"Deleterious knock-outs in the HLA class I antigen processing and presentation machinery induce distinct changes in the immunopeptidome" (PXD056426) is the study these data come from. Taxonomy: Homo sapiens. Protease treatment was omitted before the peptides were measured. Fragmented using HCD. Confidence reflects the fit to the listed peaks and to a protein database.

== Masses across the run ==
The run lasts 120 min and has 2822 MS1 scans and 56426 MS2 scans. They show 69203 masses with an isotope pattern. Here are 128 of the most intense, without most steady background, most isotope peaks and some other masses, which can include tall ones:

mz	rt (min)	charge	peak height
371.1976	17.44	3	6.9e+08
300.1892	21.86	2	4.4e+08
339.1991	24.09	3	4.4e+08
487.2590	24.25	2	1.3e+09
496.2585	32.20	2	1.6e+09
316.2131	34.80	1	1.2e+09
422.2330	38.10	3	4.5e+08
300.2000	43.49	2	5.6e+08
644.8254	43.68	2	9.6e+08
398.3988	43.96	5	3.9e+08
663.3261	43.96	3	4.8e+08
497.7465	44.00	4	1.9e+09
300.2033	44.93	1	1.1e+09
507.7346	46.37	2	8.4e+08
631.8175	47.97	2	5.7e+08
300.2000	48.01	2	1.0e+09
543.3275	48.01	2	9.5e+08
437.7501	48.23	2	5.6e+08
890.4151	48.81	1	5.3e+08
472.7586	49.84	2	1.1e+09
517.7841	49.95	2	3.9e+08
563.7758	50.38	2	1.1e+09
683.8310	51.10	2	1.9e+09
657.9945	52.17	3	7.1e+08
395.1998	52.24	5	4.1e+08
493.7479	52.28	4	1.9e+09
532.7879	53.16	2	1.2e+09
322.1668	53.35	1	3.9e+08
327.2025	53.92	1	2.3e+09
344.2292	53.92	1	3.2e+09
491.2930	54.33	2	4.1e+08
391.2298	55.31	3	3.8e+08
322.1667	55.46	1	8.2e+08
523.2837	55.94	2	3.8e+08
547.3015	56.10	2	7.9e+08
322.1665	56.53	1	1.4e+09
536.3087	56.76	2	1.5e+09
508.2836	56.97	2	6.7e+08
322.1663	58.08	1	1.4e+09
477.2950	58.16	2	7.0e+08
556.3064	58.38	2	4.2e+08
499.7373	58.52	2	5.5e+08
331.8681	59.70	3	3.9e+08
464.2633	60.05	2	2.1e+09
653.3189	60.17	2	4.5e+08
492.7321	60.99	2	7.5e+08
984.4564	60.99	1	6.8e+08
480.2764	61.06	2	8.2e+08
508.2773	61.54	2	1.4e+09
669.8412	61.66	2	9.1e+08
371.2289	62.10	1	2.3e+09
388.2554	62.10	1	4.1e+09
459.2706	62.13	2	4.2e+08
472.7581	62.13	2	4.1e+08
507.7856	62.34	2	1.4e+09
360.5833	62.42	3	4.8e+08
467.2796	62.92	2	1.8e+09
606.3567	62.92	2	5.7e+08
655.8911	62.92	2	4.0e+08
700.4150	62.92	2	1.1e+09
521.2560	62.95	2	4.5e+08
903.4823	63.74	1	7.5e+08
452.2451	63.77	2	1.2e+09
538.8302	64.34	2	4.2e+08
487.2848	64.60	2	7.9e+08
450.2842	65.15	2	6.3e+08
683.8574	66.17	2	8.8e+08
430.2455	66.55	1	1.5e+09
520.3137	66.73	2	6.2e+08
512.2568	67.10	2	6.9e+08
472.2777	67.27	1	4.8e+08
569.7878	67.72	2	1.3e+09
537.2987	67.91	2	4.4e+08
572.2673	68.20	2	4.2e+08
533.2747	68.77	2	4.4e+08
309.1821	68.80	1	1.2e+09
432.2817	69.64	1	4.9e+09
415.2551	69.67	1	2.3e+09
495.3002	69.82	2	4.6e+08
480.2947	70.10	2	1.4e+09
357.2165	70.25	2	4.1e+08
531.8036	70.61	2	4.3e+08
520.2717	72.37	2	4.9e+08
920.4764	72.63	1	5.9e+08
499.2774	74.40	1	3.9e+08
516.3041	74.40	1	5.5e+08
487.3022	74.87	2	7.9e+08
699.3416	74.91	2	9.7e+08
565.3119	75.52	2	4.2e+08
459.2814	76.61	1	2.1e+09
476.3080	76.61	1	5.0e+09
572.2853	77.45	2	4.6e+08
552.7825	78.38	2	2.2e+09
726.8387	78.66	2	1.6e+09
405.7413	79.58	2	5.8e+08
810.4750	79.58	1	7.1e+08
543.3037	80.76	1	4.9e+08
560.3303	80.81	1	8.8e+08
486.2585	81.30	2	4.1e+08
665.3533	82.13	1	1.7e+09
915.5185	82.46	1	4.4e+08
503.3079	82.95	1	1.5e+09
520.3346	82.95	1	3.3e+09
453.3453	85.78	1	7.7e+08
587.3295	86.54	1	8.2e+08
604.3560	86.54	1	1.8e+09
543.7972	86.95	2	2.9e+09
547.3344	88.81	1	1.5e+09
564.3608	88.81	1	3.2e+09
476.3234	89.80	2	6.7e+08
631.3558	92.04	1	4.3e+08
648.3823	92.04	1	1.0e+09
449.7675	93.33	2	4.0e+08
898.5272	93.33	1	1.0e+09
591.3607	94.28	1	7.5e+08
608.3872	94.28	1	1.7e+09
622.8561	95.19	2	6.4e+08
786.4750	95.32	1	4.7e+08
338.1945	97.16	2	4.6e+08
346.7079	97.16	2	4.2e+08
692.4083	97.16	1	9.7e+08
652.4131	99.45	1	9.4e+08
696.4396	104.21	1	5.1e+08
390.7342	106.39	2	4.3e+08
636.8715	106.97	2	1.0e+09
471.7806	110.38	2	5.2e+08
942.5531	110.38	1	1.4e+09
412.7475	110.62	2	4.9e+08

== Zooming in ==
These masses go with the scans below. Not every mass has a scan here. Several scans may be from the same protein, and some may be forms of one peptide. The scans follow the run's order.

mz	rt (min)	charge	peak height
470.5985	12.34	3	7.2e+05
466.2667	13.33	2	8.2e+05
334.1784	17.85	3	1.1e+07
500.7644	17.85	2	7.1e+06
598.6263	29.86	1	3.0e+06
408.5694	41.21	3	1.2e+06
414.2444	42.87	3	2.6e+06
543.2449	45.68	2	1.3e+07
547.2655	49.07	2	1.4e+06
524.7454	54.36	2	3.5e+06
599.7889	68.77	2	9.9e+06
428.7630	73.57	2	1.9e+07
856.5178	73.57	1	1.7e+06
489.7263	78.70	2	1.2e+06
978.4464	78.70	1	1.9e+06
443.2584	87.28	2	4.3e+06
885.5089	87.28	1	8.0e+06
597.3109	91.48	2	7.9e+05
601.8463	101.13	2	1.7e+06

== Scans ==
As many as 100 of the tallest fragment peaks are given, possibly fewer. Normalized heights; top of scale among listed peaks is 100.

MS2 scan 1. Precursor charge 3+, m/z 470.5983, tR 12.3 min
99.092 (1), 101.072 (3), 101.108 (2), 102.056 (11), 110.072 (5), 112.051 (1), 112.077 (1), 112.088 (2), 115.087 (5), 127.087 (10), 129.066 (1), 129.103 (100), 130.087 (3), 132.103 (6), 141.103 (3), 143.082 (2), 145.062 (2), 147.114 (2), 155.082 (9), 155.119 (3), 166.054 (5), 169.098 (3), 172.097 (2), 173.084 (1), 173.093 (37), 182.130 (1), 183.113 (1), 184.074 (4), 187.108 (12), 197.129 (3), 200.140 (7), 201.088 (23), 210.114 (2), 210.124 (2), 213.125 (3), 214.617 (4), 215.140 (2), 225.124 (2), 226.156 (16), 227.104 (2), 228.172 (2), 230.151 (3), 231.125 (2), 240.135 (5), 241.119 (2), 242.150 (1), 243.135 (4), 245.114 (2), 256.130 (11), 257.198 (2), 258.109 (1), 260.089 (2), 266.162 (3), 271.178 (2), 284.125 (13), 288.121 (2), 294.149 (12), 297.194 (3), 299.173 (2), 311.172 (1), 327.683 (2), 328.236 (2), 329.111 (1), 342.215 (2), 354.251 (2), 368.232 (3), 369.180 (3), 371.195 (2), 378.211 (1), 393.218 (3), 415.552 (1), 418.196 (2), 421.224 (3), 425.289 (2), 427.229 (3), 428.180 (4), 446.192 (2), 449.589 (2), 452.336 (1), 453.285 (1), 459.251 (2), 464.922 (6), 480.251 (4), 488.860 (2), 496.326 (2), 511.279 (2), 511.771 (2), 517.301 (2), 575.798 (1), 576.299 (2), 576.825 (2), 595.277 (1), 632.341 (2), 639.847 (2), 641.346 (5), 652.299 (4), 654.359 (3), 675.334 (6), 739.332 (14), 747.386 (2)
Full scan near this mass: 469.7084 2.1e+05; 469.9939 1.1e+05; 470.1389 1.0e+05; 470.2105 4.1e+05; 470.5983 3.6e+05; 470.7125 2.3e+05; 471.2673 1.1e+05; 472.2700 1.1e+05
Identified fragments: {"y1 +L": 132.103, "y4 +KQE": 517.301, "y5 +H": 654.359, "y5++": 327.683, "y9++": 576.825, "y10++ +E": 641.346, "b10++": 639.847, "y2-H2O": 243.135, "y3-H2O": 371.195, "y8-H2O++": 511.279, "y8-NH3++": 511.771, "y10-H2O++": 632.341, "b2-H2O": 240.135, "b2-NH3": 241.119, "a1": 101.108, "a2": 230.151, "precursor-NH3+++": 464.922, "Imm-Q": 101.072, "Imm-E": 102.056, "Imm-H": 110.072}
ID: KELQEKHKQEL, fairly confident, 90%
Source protein: Coiled-coil domain-containing protein 91 (CCDC91, Q7Z6B0)
Probably co-isolated: AESGDSVKM(ox) [z=2] - y1 166.054, b2 201.088, b3 288.121, y2 294.149, y3 393.218, y4 480.251, y5 595.277, y6 652.299, y7 739.332

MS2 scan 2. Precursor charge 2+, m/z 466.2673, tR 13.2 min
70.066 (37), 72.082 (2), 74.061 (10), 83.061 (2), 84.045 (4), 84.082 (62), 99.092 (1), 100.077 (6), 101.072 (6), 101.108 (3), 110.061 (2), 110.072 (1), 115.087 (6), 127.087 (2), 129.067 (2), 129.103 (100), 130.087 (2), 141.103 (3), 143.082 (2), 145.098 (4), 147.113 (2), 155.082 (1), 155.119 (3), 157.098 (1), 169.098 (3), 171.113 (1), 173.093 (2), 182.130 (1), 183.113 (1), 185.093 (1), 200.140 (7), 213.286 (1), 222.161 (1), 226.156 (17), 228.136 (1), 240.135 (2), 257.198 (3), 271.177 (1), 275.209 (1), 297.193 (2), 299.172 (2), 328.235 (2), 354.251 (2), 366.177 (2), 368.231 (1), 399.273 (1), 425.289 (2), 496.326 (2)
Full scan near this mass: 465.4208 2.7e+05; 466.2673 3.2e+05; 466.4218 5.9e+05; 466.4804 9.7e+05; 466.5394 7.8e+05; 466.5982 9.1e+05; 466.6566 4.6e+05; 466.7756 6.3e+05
Identified fragments: no assignments
ID: no confident match

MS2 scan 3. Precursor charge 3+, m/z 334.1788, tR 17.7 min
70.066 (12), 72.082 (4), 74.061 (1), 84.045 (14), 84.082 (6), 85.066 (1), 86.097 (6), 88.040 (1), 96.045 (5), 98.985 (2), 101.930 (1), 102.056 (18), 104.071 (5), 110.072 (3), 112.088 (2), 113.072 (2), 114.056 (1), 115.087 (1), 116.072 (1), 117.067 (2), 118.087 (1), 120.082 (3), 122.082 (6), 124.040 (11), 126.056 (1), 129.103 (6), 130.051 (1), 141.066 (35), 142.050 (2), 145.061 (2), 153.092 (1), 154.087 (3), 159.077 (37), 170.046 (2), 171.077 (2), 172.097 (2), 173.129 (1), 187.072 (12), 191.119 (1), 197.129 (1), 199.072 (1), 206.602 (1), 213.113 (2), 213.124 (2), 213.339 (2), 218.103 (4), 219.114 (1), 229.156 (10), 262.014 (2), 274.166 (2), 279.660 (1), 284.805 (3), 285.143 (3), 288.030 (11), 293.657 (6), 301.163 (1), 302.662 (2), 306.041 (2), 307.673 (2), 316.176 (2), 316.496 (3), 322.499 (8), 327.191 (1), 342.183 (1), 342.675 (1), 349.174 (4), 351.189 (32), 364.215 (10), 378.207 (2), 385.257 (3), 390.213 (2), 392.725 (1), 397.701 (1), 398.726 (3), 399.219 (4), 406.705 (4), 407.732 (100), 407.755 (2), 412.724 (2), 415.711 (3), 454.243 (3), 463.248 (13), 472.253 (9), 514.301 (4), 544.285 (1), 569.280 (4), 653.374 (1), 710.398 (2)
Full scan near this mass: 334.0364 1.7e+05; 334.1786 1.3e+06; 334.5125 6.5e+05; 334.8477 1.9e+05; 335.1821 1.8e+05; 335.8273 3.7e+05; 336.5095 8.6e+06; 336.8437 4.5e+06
Identified fragments: {"y2 +PL": 229.156, "y3 +R": 385.257, "y4 +E": 514.301, "y6++ +GR": 364.215, "y7++ +S": 407.732, "y8++ +E": 472.253, "b2 +GE": 187.072, "y5-NH3": 653.374, "y5-NH3++": 327.191, "y6-NH3": 710.398, "y7-H2O++": 398.726, "y7-NH3++": 399.219, "y8-H2O++": 463.248, "a2": 159.077, "SG-CO internal": 117.067, "SG internal": 145.061, "SGR internal": 301.163, "Imm-P": 70.066, "Imm-E-H2O": 84.045, "Imm-L/I": 86.097, "Imm-E": 102.056, "Imm-R-NH3": 112.088}
ID: GESGRERPL, fairly confident, 95%
Source protein: Ubiquitin carboxyl-terminal hydrolase 11 (USP11, P51784)

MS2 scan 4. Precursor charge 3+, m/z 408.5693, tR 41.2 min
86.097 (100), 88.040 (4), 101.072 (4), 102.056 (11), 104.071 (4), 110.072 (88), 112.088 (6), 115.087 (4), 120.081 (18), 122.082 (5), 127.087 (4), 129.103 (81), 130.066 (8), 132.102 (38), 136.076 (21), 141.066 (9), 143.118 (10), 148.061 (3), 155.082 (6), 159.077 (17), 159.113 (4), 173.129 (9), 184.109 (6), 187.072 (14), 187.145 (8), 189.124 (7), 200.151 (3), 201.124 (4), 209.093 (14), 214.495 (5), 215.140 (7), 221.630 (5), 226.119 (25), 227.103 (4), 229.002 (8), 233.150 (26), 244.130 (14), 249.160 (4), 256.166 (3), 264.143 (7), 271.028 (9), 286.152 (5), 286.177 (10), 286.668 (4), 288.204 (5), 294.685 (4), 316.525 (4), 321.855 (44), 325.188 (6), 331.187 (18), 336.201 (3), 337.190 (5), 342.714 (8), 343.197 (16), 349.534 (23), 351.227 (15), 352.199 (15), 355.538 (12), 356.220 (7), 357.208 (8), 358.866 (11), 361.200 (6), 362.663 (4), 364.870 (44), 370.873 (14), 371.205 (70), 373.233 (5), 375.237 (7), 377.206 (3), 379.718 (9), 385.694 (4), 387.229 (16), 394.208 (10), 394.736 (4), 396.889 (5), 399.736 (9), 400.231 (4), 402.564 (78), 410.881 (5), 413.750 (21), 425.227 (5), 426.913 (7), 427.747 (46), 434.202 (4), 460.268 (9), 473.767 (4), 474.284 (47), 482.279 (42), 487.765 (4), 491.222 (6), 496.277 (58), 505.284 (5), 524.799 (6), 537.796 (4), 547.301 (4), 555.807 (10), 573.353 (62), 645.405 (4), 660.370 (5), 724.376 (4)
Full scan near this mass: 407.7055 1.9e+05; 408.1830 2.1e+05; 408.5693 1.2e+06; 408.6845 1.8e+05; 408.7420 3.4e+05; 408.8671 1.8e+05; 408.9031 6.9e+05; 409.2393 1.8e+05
Identified fragments: {"y1 +L": 132.102, "y2 +T": 233.150, "b2 +RE": 286.152, "b3++ +R": 221.630, "b6++ +LGE": 371.205, "b7++ +I": 427.747, "b8++ +H": 496.277, "y2-H2O": 215.140, "y3-H2O": 352.199, "b3-NH3": 425.227, "b6-NH3": 724.376, "b8-NH3++": 487.765, "b9-H2O++": 537.796, "precursor-H2O+++": 402.564, "Imm-L/I": 86.097, "Imm-E": 102.056, "Imm-H": 110.072, "Imm-R-NH3": 112.088}
ID: RERLGEIHTL, confident, 99%
Source protein: SPRY domain-containing SOCS box protein 1 (SPSB1, Q96BD6)

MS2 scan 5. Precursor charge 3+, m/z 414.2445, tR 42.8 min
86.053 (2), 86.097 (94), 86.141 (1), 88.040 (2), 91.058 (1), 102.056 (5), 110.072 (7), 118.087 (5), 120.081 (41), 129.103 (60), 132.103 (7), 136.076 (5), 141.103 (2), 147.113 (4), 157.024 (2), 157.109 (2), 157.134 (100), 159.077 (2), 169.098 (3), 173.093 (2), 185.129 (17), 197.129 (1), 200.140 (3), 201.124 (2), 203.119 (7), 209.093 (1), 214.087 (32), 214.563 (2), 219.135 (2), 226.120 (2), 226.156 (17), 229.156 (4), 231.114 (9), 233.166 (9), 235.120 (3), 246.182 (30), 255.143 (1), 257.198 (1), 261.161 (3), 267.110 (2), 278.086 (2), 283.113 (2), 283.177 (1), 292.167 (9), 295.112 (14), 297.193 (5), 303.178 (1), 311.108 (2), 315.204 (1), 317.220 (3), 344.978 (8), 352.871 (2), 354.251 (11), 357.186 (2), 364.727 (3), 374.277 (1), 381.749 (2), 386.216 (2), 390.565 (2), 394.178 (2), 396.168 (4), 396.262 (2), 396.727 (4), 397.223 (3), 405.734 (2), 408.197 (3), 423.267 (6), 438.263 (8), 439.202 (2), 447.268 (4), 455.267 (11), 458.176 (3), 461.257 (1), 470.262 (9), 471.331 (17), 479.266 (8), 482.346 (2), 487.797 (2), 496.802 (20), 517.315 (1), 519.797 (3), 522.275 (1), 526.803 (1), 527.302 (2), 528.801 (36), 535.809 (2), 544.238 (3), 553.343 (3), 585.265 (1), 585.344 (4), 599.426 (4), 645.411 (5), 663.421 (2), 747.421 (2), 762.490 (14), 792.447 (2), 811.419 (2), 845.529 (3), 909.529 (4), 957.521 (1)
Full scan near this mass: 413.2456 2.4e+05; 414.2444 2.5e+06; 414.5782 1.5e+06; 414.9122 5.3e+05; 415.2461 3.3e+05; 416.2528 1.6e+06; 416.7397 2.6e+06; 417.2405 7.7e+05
Identified fragments: {"y1 +V": 118.087, "y2 +K": 246.182, "y3 +K": 374.277, "y4 +P": 471.331, "y5 +K": 599.426, "y6 +Y": 762.490, "y6++": 381.749, "y7 +M(ox)": 909.529, "y7++": 455.267, "y8++ +F": 528.801, "y8+++": 352.871, "y9++ +L": 585.344, "y9+++": 390.565, "b2 +AL": 185.129, "y2-NH3": 229.156, "y7-CH4SO": 845.529, "y7-CH4SO++": 423.267, "y8-CH4SO++": 496.802, "y9-CH4SO++": 553.343, "a2": 157.134, "KP internal": 226.156, "LF-CO internal": 233.166, "KK internal": 257.198, "LF internal": 261.161, "M(ox)Y-CO internal": 283.113, "YK internal": 292.167, "FM(ox) internal": 295.112, "M(ox)Y internal": 311.108, "KPK internal": 354.251, "LFM(ox) internal": 408.197, "M(ox)YK internal": 439.202, "FM(ox)Y internal": 458.176, "KPKK internal": 482.346, "YKPK internal": 517.315, "Imm-L/I": 86.097, "Imm-F": 120.081, "Imm-Y": 136.076}
ID: ALFM(ox)YKPKKV, confident, 99%
Source protein: Solute carrier family 35 member B1 (SLC35B1, P78383)

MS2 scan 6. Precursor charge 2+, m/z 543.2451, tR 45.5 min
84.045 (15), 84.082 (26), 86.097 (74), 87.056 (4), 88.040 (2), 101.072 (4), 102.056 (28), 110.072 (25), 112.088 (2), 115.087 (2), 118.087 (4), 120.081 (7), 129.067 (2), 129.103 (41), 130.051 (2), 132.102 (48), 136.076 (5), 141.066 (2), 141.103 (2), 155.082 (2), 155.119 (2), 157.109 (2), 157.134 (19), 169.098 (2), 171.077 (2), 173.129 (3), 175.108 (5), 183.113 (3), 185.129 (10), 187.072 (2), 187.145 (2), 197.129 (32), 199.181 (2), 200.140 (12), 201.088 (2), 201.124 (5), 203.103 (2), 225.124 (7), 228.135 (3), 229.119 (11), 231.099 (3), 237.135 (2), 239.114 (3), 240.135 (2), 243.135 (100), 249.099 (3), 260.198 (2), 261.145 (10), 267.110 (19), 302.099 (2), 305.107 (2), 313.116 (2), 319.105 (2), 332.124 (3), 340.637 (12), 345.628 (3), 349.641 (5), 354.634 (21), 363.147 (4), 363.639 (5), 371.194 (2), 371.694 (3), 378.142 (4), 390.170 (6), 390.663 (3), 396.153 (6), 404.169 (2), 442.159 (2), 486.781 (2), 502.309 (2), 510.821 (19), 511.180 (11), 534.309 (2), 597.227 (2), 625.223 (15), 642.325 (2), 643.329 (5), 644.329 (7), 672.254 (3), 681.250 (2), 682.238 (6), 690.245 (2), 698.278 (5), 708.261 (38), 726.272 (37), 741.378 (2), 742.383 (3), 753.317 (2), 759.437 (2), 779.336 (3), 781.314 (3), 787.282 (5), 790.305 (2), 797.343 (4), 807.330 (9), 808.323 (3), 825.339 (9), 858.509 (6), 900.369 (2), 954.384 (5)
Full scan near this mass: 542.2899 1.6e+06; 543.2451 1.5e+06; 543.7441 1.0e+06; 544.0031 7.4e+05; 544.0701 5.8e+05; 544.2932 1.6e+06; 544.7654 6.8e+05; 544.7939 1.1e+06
Identified fragments: {"y1 +L": 132.102, "y2 +E": 261.145, "b2 +HE": 267.110, "b3 +E": 396.153, "b4 +D": 511.180, "b5 +N": 625.223, "b5++": 313.116, "b6 +T": 726.272, "b6++": 363.639, "b7 +V": 825.339, "b8 +E": 954.384, "y2-H2O": 243.135, "b2-H2O": 249.099, "b3-H2O": 378.142, "b6-H2O": 708.261, "b6-H2O++": 354.634, "b7-H2O": 807.330, "b7-H2O++": 404.169, "a2": 239.114, "a5": 597.227, "a6": 698.278, "a7": 797.343, "TV-CO internal": 173.129, "TV-H2O internal": 183.113, "TV internal": 201.124, "VE internal": 229.119, "Imm-E-H2O": 84.045, "Imm-L/I": 86.097, "Imm-N": 87.056, "Imm-D": 88.040, "Imm-E": 102.056, "Imm-H": 110.072}
ID: HEEDNTVEL, confident, 99%
Source protein: N-acetylaspartate synthetase (NAT8L, Q8N9F0)

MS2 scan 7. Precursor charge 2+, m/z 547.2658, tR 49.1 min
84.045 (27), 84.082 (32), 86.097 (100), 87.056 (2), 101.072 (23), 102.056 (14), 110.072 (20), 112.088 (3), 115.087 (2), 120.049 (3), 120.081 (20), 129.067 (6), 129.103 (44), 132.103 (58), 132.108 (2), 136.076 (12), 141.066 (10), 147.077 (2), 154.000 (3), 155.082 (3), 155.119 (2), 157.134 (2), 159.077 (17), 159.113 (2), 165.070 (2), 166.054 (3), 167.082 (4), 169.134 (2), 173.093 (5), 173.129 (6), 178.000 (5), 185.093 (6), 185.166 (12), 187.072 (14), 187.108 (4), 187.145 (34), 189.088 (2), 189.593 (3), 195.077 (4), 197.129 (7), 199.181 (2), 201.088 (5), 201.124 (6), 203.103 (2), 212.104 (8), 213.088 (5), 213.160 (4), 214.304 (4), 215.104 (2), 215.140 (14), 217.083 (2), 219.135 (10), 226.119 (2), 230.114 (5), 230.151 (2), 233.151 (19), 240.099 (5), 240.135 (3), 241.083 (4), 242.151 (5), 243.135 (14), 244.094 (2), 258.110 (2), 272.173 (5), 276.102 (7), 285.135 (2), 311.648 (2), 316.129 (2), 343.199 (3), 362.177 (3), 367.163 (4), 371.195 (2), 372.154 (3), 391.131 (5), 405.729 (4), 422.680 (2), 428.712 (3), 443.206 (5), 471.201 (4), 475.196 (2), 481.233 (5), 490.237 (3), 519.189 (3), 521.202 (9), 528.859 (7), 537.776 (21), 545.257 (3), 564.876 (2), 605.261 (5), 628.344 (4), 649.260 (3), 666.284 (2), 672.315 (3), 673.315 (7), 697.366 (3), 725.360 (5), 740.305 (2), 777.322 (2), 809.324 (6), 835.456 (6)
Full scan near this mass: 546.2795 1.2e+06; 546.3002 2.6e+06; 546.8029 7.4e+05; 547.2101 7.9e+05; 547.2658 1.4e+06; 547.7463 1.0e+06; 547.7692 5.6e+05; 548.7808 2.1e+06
Identified fragments: {"y1 +L": 132.103, "y2 +T": 233.151, "b2 +TL": 215.140, "b3 +M(ox)": 362.177, "b4 +Q": 490.237, "b5 +D": 605.261, "y3-H2O": 343.199, "b2-H2O": 197.129, "a2": 187.145, "QDQ internal": 372.154, "M(ox)QD internal": 391.131, "M(ox)QDQ internal": 519.189, "Imm-Q-NH3": 84.045, "Imm-L/I": 86.097, "Imm-Q": 101.072}
ID: TLM(ox)QDQQTL, confident, 99%
Source protein: Pericentriolar material 1 protein (PCM1, Q15154)

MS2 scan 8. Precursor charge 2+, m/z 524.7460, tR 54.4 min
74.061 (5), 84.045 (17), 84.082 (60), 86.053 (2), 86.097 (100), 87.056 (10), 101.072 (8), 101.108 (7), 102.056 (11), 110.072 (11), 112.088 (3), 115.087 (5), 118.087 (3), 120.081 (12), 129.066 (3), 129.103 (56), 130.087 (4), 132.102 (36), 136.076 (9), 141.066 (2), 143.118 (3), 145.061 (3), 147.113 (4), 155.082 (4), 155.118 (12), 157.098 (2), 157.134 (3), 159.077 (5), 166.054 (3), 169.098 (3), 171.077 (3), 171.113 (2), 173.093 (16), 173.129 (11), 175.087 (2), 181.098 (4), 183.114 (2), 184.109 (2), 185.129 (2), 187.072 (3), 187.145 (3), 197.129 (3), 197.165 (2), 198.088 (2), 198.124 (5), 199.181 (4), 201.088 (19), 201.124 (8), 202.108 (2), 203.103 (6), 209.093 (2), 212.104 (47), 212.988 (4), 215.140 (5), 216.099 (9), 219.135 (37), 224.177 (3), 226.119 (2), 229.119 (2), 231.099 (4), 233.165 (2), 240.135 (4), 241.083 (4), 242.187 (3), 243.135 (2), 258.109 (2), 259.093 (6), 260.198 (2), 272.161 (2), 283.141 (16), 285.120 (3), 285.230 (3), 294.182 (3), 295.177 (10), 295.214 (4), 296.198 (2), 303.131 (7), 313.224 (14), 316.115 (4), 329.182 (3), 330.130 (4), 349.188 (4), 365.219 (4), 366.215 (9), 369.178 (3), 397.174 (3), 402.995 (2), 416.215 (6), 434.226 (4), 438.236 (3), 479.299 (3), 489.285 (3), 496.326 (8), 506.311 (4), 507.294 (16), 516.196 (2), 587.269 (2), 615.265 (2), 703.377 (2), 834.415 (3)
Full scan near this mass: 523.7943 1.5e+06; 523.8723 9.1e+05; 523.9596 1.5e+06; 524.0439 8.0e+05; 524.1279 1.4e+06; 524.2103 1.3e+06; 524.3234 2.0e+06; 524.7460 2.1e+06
Identified fragments: {"y1 +L": 132.102, "y2 +S": 219.135, "y5 +SGA": 434.226, "b2 +AE": 201.088, "b3 +E": 330.130, "b5 +EG": 516.196, "b6 +V": 615.265, "y2-H2O": 201.124, "y3-H2O": 272.161, "y4-H2O": 329.182, "y5-H2O": 416.215, "a2": 173.093, "a6": 587.269, "SGA-H2O internal": 198.088, "SGA internal": 216.099, "SGAS internal": 303.131, "EEG internal": 316.115, "Imm-E-H2O": 84.045, "Imm-L/I": 86.097, "Imm-E": 102.056}
ID: AEEEGVSGASL, confident, 99%
Source protein: Pericentriolar material 1 protein (PCM1, Q15154)

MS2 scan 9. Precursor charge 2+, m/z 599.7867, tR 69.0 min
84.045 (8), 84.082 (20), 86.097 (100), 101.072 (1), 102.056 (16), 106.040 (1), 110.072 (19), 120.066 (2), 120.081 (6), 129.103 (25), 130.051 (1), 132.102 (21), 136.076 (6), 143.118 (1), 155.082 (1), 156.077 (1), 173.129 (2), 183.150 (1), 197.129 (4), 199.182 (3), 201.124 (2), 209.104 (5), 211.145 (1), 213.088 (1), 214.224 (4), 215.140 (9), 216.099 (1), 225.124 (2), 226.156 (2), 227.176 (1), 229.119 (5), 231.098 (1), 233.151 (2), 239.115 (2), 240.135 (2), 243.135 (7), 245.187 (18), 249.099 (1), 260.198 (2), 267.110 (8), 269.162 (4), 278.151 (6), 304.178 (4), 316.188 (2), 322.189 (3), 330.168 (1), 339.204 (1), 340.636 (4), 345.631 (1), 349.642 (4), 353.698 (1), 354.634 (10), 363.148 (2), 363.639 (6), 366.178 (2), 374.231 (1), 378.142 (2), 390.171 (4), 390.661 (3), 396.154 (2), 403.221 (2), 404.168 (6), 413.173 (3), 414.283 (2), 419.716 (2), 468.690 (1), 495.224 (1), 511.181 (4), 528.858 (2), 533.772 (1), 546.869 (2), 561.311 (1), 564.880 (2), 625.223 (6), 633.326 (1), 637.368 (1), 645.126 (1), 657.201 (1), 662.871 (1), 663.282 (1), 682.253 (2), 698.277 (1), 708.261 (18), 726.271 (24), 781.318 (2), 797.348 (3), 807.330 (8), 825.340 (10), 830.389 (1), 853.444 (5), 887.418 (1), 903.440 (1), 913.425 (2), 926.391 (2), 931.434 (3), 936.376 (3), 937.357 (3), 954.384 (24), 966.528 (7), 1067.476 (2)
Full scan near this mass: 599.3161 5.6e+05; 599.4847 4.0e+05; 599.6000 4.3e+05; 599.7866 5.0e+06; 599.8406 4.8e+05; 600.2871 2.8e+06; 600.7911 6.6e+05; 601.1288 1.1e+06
Against scan 6, the neutral mass is about 113.08 Da heavier. Recurring here: scan 6's b3, b4, b5, b6, b6++, b7, b8 and y1. Moved by the same mass: that scan's y2 to 374.231 (y3 here).
Identified fragments: {"y1 +L": 132.102, "y2 +L": 245.187, "y3 +E": 374.231, "b2 +HE": 267.110, "b3 +E": 396.154, "b4 +D": 511.181, "b5 +N": 625.223, "b6 +T": 726.271, "b6++": 363.639, "b7 +V": 825.340, "b7++": 413.173, "b8 +E": 954.384, "b9 +L": 1067.476, "y2-H2O": 227.176, "b2-H2O": 249.099, "b3-H2O": 378.142, "b6-H2O": 708.261, "b6-H2O++": 354.634, "b7-H2O": 807.330, "b7-H2O++": 404.168, "b8-H2O": 936.376, "b8-NH3": 937.357, "b8-H2O++": 468.690, "a2": 239.115, "a6": 698.277, "a7": 797.348, "a8": 926.391, "TV-CO internal": 173.129, "TV internal": 201.124, "EL-CO internal": 215.140, "NT internal": 216.099, "EL-H2O internal": 225.124, "VE internal": 229.119, "EL internal": 243.135, "TVE internal": 330.168, "Imm-E-H2O": 84.045, "Imm-L/I": 86.097, "Imm-E": 102.056, "Imm-H": 110.072}
ID: HEEDNTVELL, confident, 99%
Source protein: N-acetylaspartate synthetase (NAT8L, Q8N9F0)

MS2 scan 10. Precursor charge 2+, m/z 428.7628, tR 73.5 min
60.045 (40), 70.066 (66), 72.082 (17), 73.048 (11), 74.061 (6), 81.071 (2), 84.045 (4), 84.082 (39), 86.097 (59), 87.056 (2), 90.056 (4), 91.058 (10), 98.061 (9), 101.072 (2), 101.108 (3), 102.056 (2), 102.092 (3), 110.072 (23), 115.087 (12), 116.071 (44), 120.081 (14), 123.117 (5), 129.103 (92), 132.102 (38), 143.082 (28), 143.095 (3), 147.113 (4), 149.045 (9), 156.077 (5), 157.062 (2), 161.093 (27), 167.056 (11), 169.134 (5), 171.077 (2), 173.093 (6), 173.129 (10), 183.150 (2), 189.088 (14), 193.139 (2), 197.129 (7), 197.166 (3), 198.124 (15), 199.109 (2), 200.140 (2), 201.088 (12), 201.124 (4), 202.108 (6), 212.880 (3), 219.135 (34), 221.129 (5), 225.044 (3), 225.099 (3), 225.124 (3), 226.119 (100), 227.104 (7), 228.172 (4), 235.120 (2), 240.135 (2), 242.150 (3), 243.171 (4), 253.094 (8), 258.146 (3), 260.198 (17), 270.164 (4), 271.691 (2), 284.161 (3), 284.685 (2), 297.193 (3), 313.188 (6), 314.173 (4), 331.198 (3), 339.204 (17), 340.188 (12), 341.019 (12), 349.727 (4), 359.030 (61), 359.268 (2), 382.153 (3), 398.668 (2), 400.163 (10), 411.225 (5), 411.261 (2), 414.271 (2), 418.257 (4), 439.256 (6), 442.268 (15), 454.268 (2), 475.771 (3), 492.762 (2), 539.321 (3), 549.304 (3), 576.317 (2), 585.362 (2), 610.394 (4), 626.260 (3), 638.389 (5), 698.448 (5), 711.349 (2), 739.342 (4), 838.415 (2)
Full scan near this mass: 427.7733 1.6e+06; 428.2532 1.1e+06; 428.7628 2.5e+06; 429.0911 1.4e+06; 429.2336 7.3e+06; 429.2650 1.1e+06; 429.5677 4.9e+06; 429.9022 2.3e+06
Identified fragments: {"y1 +L": 132.102, "y2 +S": 219.135, "b2 +KE": 258.146, "b4 +AL": 442.268, "b5 +P": 539.321, "b5++": 270.164, "b6 +V": 638.389, "y2-H2O": 201.124, "b2-H2O": 240.135, "a1": 101.108, "a4": 414.271, "a6": 610.394, "PVS internal": 284.161, "EAL internal": 314.173, "EALP internal": 411.225, "Imm-S": 60.045, "Imm-P": 70.066, "Imm-V": 72.082, "Imm-E-H2O": 84.045, "Imm-K-NH3": 84.082, "Imm-L/I": 86.097, "Imm-E": 102.056}
ID: KEALPVSL, fairly confident, 95%
Source protein: Probable ATP-dependent RNA helicase DDX20 (DDX20, Q9UHI6)

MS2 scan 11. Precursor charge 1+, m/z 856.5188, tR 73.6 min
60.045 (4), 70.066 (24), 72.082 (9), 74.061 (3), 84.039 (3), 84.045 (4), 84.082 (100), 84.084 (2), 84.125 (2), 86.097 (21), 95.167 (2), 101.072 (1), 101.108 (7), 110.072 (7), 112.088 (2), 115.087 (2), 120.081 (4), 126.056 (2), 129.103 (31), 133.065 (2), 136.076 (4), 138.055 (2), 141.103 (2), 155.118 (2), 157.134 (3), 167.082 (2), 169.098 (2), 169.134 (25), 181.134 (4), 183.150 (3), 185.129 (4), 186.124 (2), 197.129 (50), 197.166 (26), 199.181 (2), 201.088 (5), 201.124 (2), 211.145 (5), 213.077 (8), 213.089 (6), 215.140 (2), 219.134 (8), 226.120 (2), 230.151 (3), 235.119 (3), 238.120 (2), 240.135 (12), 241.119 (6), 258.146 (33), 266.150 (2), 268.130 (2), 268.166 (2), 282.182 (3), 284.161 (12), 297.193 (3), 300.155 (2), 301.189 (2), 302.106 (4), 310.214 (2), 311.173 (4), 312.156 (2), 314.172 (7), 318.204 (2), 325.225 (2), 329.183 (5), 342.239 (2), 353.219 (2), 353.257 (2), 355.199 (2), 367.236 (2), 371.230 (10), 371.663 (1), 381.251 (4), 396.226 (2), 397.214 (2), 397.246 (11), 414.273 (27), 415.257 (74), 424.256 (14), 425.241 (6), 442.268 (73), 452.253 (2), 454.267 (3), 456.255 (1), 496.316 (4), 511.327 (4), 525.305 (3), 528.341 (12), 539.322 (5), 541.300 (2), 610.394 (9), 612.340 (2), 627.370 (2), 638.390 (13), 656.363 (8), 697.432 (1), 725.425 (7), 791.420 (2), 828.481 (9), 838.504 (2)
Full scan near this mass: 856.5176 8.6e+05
The same neutral mass as scan 10, at another charge and at about the same time. Shared peaks include scan 10's b2, b4, b5, b6 and y2.
Identified fragments: {"y2 +SL": 219.134, "y3 +V": 318.204, "y4 +P": 415.257, "y5 +L": 528.341, "b2 +KE": 258.146, "b3 +A": 329.183, "b4 +L": 442.268, "b5 +P": 539.322, "b6 +V": 638.390, "b7 +S": 725.425, "y2-H2O": 201.124, "y4-H2O": 397.246, "b4-H2O": 424.256, "b4-NH3": 425.241, "a1": 101.108, "a2": 230.151, "a3": 301.189, "a4": 414.273, "a5": 511.327, "a6": 610.394, "a7": 697.432, "precursor-H2O": 838.504, "PVS-H2O internal": 266.150, "ALP internal": 282.182, "PVS internal": 284.161, "LPV internal": 310.214, "EAL internal": 314.172, "ALPV internal": 381.251, "Imm-S": 60.045, "Imm-P": 70.066, "Imm-V": 72.082, "Imm-E-H2O": 84.045, "Imm-K-NH3": 84.082, "Imm-L/I": 86.097}
ID: KEALPVSL, confident, 99%
Source protein: Probable ATP-dependent RNA helicase DDX20 (DDX20, Q9UHI6)

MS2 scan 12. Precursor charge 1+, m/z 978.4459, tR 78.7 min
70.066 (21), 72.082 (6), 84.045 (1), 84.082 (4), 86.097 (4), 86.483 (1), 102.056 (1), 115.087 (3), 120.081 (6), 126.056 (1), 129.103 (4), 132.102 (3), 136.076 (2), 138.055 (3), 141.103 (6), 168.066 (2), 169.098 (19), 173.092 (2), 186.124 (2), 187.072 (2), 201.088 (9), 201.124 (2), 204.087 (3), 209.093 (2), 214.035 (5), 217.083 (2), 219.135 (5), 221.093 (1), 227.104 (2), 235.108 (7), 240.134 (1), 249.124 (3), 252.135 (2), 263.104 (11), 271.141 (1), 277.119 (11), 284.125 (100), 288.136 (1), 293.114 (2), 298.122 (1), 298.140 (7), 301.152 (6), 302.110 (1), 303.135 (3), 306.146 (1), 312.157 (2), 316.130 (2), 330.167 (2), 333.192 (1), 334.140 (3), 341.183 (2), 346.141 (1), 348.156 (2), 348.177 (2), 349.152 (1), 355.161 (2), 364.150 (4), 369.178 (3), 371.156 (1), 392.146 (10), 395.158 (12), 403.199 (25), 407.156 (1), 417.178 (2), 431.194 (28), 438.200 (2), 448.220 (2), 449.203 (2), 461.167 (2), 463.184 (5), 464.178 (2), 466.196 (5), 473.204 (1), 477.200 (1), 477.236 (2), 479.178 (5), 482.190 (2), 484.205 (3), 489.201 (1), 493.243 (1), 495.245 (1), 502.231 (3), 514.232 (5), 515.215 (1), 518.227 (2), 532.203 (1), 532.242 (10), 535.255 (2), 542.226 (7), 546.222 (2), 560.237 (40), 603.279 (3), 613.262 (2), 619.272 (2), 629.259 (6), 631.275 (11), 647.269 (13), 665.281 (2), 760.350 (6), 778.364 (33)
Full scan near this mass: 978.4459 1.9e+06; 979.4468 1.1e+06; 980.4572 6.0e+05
Identified fragments: {"y1 +L": 132.102, "y2 +S": 219.135, "y3 +E": 348.177, "y4 +F": 495.245, "y7 +PAD": 778.364, "b2 +AE": 201.088, "b3 +P": 298.140, "b4 +A": 369.178, "b5 +D": 484.205, "b6 +F": 631.275, "y2-H2O": 201.124, "y3-H2O": 330.167, "y4-H2O": 477.236, "y7-H2O": 760.350, "b5-H2O": 466.196, "b6-H2O": 613.262, "a2": 173.092, "a4": 341.183, "a6": 603.279, "PAD internal": 284.125, "ADF internal": 334.140, "FES-H2O internal": 346.141, "FES internal": 364.150, "DFE internal": 392.146, "PADF internal": 431.194, "ADFE internal": 463.184, "DFES internal": 479.178, "PADFE internal": 560.237, "PADFES internal": 647.269, "Imm-P": 70.066, "Imm-E-H2O": 84.045, "Imm-L/I": 86.097, "Imm-E": 102.056, "Imm-F": 120.081}
ID: AEPADFESL, confident, 99%
Source protein: Probable ATP-dependent RNA helicase DDX20 (DDX20, Q9UHI6)

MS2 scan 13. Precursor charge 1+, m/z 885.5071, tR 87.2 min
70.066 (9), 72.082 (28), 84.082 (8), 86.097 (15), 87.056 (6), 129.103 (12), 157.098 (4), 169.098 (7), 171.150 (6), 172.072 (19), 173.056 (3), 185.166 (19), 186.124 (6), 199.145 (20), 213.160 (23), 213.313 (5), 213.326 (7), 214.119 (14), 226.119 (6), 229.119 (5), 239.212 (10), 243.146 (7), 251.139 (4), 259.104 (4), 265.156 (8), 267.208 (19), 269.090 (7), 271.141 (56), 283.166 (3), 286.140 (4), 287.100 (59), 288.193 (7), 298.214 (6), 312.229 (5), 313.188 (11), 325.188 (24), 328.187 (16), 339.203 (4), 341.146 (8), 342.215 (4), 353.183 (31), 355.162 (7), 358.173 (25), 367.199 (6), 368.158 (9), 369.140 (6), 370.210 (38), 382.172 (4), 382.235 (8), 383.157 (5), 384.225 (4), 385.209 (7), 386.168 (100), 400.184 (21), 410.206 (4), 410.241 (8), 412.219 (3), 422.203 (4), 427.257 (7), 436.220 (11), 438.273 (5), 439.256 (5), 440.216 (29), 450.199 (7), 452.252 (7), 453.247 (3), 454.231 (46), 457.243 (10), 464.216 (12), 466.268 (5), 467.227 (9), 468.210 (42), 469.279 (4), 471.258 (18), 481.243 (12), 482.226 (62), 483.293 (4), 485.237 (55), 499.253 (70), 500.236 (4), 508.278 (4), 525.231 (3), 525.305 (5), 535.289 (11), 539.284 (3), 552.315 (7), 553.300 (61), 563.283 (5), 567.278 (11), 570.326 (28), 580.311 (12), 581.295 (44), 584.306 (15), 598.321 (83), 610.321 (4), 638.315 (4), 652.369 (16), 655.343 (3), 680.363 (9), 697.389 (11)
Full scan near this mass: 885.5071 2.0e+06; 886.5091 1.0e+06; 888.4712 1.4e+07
Identified fragments: {"y3 +VGI": 288.193, "b2 +VL": 213.160, "b3 +D": 328.187, "b4 +G": 385.209, "b5 +N": 499.253, "b6 +V": 598.321, "b7 +V": 697.389, "y7-H2O": 655.343, "b4-H2O": 367.199, "b5-H2O": 481.243, "b5-NH3": 482.226, "b6-H2O": 580.311, "b6-NH3": 581.295, "b7-NH3": 680.363, "a2": 185.166, "a5": 471.258, "a6": 570.326, "GNV internal": 271.141, "LDG internal": 286.140, "DGN internal": 287.100, "NVV internal": 313.188, "GNVV internal": 370.210, "DGNV internal": 386.168, "LDGN internal": 400.184, "Imm-V": 72.082, "Imm-L/I": 86.097, "Imm-N": 87.056}
ID: VLDGNVVGI, confident, 99%
Source protein: N-acetylaspartate synthetase (NAT8L, Q8N9F0)

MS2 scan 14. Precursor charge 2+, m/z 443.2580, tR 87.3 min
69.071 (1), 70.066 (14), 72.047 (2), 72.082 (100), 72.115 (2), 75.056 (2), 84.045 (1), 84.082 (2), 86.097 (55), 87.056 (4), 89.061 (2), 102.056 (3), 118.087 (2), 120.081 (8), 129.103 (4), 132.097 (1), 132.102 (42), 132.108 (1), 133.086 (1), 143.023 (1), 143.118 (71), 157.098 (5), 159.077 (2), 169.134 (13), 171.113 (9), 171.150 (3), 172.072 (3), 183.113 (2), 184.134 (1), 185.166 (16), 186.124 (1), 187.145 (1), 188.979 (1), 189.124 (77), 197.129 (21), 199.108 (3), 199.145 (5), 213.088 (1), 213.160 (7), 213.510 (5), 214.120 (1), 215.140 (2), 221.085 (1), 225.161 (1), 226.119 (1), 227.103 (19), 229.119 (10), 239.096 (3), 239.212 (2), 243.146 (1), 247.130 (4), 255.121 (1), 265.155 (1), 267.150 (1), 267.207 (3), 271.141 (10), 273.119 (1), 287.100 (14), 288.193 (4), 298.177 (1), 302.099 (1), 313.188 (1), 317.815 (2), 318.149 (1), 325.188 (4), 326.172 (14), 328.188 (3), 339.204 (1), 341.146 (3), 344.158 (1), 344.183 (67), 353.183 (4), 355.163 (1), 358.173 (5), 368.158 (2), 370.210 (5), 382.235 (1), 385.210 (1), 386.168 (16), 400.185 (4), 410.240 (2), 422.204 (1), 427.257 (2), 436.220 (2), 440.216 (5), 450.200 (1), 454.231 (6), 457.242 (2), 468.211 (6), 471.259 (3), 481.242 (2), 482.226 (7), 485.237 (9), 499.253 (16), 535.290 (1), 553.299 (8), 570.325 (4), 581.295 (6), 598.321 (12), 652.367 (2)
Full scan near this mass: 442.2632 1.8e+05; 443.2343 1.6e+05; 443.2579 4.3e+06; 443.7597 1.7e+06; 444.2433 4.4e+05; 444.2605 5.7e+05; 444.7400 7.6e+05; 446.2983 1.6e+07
The same neutral mass as scan 13, at another charge and at about the same time. Recurring here: that scan's b2, b3, b4, b5, b6 and y3.
Identified fragments: {"y1 +I": 132.102, "y2 +G": 189.124, "y3 +V": 288.193, "b2 +VL": 213.160, "b3 +D": 328.188, "b4 +G": 385.210, "b5 +N": 499.253, "b6 +V": 598.321, "y2-H2O": 171.113, "b5-H2O": 481.242, "b5-NH3": 482.226, "b6-NH3": 581.295, "a2": 185.166, "a5": 471.259, "a6": 570.325, "VG-CO internal": 129.103, "VG internal": 157.098, "VV-CO internal": 171.150, "GN internal": 172.072, "NV-CO internal": 186.124, "VV internal": 199.145, "NV internal": 214.120, "LD internal": 229.119, "GNV internal": 271.141, "DGN internal": 287.100, "NVV internal": 313.188, "GNVV internal": 370.210, "DGNV internal": 386.168, "LDGN internal": 400.185, "Imm-V": 72.082, "Imm-L/I": 86.097, "Imm-N": 87.056}
ID: VLDGNVVGI, confident, 99%
Source protein: N-acetylaspartate synthetase (NAT8L, Q8N9F0)

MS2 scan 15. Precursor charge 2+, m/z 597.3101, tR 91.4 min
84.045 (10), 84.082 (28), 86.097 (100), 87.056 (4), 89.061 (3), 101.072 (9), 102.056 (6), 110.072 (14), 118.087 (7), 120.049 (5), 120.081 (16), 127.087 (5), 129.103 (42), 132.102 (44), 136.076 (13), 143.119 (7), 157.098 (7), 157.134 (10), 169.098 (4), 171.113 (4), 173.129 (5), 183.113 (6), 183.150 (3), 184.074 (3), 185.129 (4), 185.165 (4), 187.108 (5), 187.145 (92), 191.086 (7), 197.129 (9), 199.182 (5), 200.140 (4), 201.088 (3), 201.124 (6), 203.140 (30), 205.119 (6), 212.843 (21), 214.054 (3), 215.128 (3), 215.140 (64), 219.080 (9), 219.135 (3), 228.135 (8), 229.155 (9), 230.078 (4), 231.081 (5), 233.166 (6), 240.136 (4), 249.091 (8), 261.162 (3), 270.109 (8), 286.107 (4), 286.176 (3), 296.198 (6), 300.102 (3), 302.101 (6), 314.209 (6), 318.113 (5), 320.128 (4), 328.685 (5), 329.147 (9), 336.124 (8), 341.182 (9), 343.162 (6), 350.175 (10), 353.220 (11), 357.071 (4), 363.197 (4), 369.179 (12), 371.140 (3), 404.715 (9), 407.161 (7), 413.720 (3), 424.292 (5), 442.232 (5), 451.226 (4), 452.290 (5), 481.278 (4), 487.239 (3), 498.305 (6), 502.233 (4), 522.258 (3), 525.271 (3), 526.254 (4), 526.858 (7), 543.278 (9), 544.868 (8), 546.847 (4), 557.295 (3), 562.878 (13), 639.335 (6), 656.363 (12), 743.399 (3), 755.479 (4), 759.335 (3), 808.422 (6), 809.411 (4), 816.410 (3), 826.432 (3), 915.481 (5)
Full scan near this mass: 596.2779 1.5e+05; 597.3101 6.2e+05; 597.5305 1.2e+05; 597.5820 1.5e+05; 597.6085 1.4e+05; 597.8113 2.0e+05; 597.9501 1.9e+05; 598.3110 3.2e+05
Identified fragments: {"y1 +L": 132.102, "y2 +A": 203.140, "y3 +M(ox)": 350.175, "y4 +T": 451.226, "b2 +TL": 215.140, "b3 +V": 314.209, "b5 +DN": 543.278, "b6 +I": 656.363, "b7 +S": 743.399, "y2-H2O": 185.129, "y3-CH4SO": 286.176, "y8-CH4SO": 816.410, "y9-CH4SO": 915.481, "b2-H2O": 197.129, "b3-H2O": 296.198, "b5-H2O": 525.271, "b5-NH3": 526.254, "b6-NH3": 639.335, "b8-H2O": 826.432, "a2": 187.145, "IS-CO internal": 173.129, "IS-H2O internal": 183.113, "M(ox)A-CO internal": 191.086, "NI-CO internal": 200.140, "IS internal": 201.124, "M(ox)A internal": 219.080, "NI internal": 228.135, "DN internal": 230.078, "TM(ox)-H2O internal": 231.081, "TM(ox) internal": 249.091, "STM(ox)-H2O internal": 318.113, "TM(ox)A internal": 320.128, "VDN internal": 329.147, "STM(ox) internal": 336.124, "DNI internal": 343.162, "STM(ox)A internal": 407.161, "LVDN internal": 442.232, "Imm-L/I": 86.097, "Imm-N": 87.056}
ID: TLVDNISTM(ox)AL, confident, 99%
Source protein: Acyl-coenzyme A thioesterase 13 (ACOT13, Q9NPJ3)

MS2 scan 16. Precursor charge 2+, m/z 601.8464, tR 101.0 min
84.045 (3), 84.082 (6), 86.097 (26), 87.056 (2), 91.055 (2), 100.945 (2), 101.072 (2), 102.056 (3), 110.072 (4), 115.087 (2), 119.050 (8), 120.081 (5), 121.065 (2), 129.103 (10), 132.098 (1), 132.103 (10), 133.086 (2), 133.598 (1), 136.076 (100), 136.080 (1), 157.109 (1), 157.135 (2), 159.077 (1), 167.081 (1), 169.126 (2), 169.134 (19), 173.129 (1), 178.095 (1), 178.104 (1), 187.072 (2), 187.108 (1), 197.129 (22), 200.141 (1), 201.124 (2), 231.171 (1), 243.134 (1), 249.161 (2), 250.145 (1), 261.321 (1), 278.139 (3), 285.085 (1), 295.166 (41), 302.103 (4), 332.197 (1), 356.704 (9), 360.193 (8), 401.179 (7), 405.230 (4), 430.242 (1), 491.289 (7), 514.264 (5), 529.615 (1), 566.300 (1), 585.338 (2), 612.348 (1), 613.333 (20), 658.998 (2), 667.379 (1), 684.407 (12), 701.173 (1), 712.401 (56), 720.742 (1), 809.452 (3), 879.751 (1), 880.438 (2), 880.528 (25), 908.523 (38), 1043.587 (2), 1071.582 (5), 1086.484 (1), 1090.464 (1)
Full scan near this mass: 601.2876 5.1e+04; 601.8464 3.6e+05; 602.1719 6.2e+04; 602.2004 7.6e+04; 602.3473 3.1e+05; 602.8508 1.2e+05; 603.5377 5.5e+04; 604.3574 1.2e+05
Identified fragments: {"y1 +L": 132.103, "y2 +Y": 295.166, "y4 +PV": 491.289, "b3 +RED": 401.179, "b4 +I": 514.264, "b5 +V": 613.333, "b6 +V": 712.401, "b6++": 356.704, "b7 +P": 809.452, "b7++": 405.230, "b8 +V": 908.523, "b9 +Y": 1071.582, "a5": 585.338, "a6": 684.407, "a8": 880.528, "a9": 1043.587, "VP-CO internal": 169.134, "VP internal": 197.129, "PVY internal": 360.193, "Imm-E-H2O": 84.045, "Imm-L/I": 86.097, "Imm-E": 102.056, "Imm-Y": 136.076}
ID: REDIVVPVYL, confident, 99%
Source protein: Ubiquitin carboxyl-terminal hydrolase 11 (USP11, P51784)

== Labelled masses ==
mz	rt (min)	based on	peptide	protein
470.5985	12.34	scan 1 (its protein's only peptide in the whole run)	KELQEKHKQEL	CCDC91 (rests on one peptide)
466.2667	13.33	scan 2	unknown	-
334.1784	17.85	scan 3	GESGRERPL	USP11
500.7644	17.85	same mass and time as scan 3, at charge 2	GESGRERPL	USP11
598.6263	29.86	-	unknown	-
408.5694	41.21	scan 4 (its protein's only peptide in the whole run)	RERLGEIHTL	SPSB1 (rests on one peptide)
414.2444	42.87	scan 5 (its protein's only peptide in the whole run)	ALFM(ox)YKPKKV	SLC35B1 (rests on one peptide)
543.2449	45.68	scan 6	HEEDNTVEL	NAT8L
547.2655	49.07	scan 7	TLM(ox)QDQQTL	PCM1
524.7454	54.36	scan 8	AEEEGVSGASL	PCM1
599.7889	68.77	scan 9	HEEDNTVELL	NAT8L
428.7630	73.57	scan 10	KEALPVSL	DDX20
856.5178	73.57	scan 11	KEALPVSL	DDX20
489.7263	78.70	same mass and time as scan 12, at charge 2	AEPADFESL	DDX20
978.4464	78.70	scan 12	AEPADFESL	DDX20
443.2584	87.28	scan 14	VLDGNVVGI	NAT8L
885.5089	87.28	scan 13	VLDGNVVGI	NAT8L
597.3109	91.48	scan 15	TLVDNISTM(ox)AL	ACOT13
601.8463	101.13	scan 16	REDIVVPVYL	USP11

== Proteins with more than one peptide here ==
- Scans 3 and 16: 2 peptides of Ubiquitin carboxyl-terminal hydrolase 11 (USP11, P51784). These scans cover residues 88-96 and 585-594 of its 963 residues.
- Scans 6, 9, 13 and 14: 3 peptides of N-acetylaspartate synthetase (NAT8L, Q8N9F0). These scans cover residues 188-196 and 202-211 of its 302 residues.
- Scans 7 and 8: 2 peptides of Pericentriolar material 1 protein (PCM1, Q15154). These scans cover residues 628-638 and 1019-1027 of its 2024 residues.
- Scans 10, 11 and 12: 2 peptides of Probable ATP-dependent RNA helicase DDX20 (DDX20, Q9UHI6). These scans cover residues 59-67 and 565-572 of its 824 residues.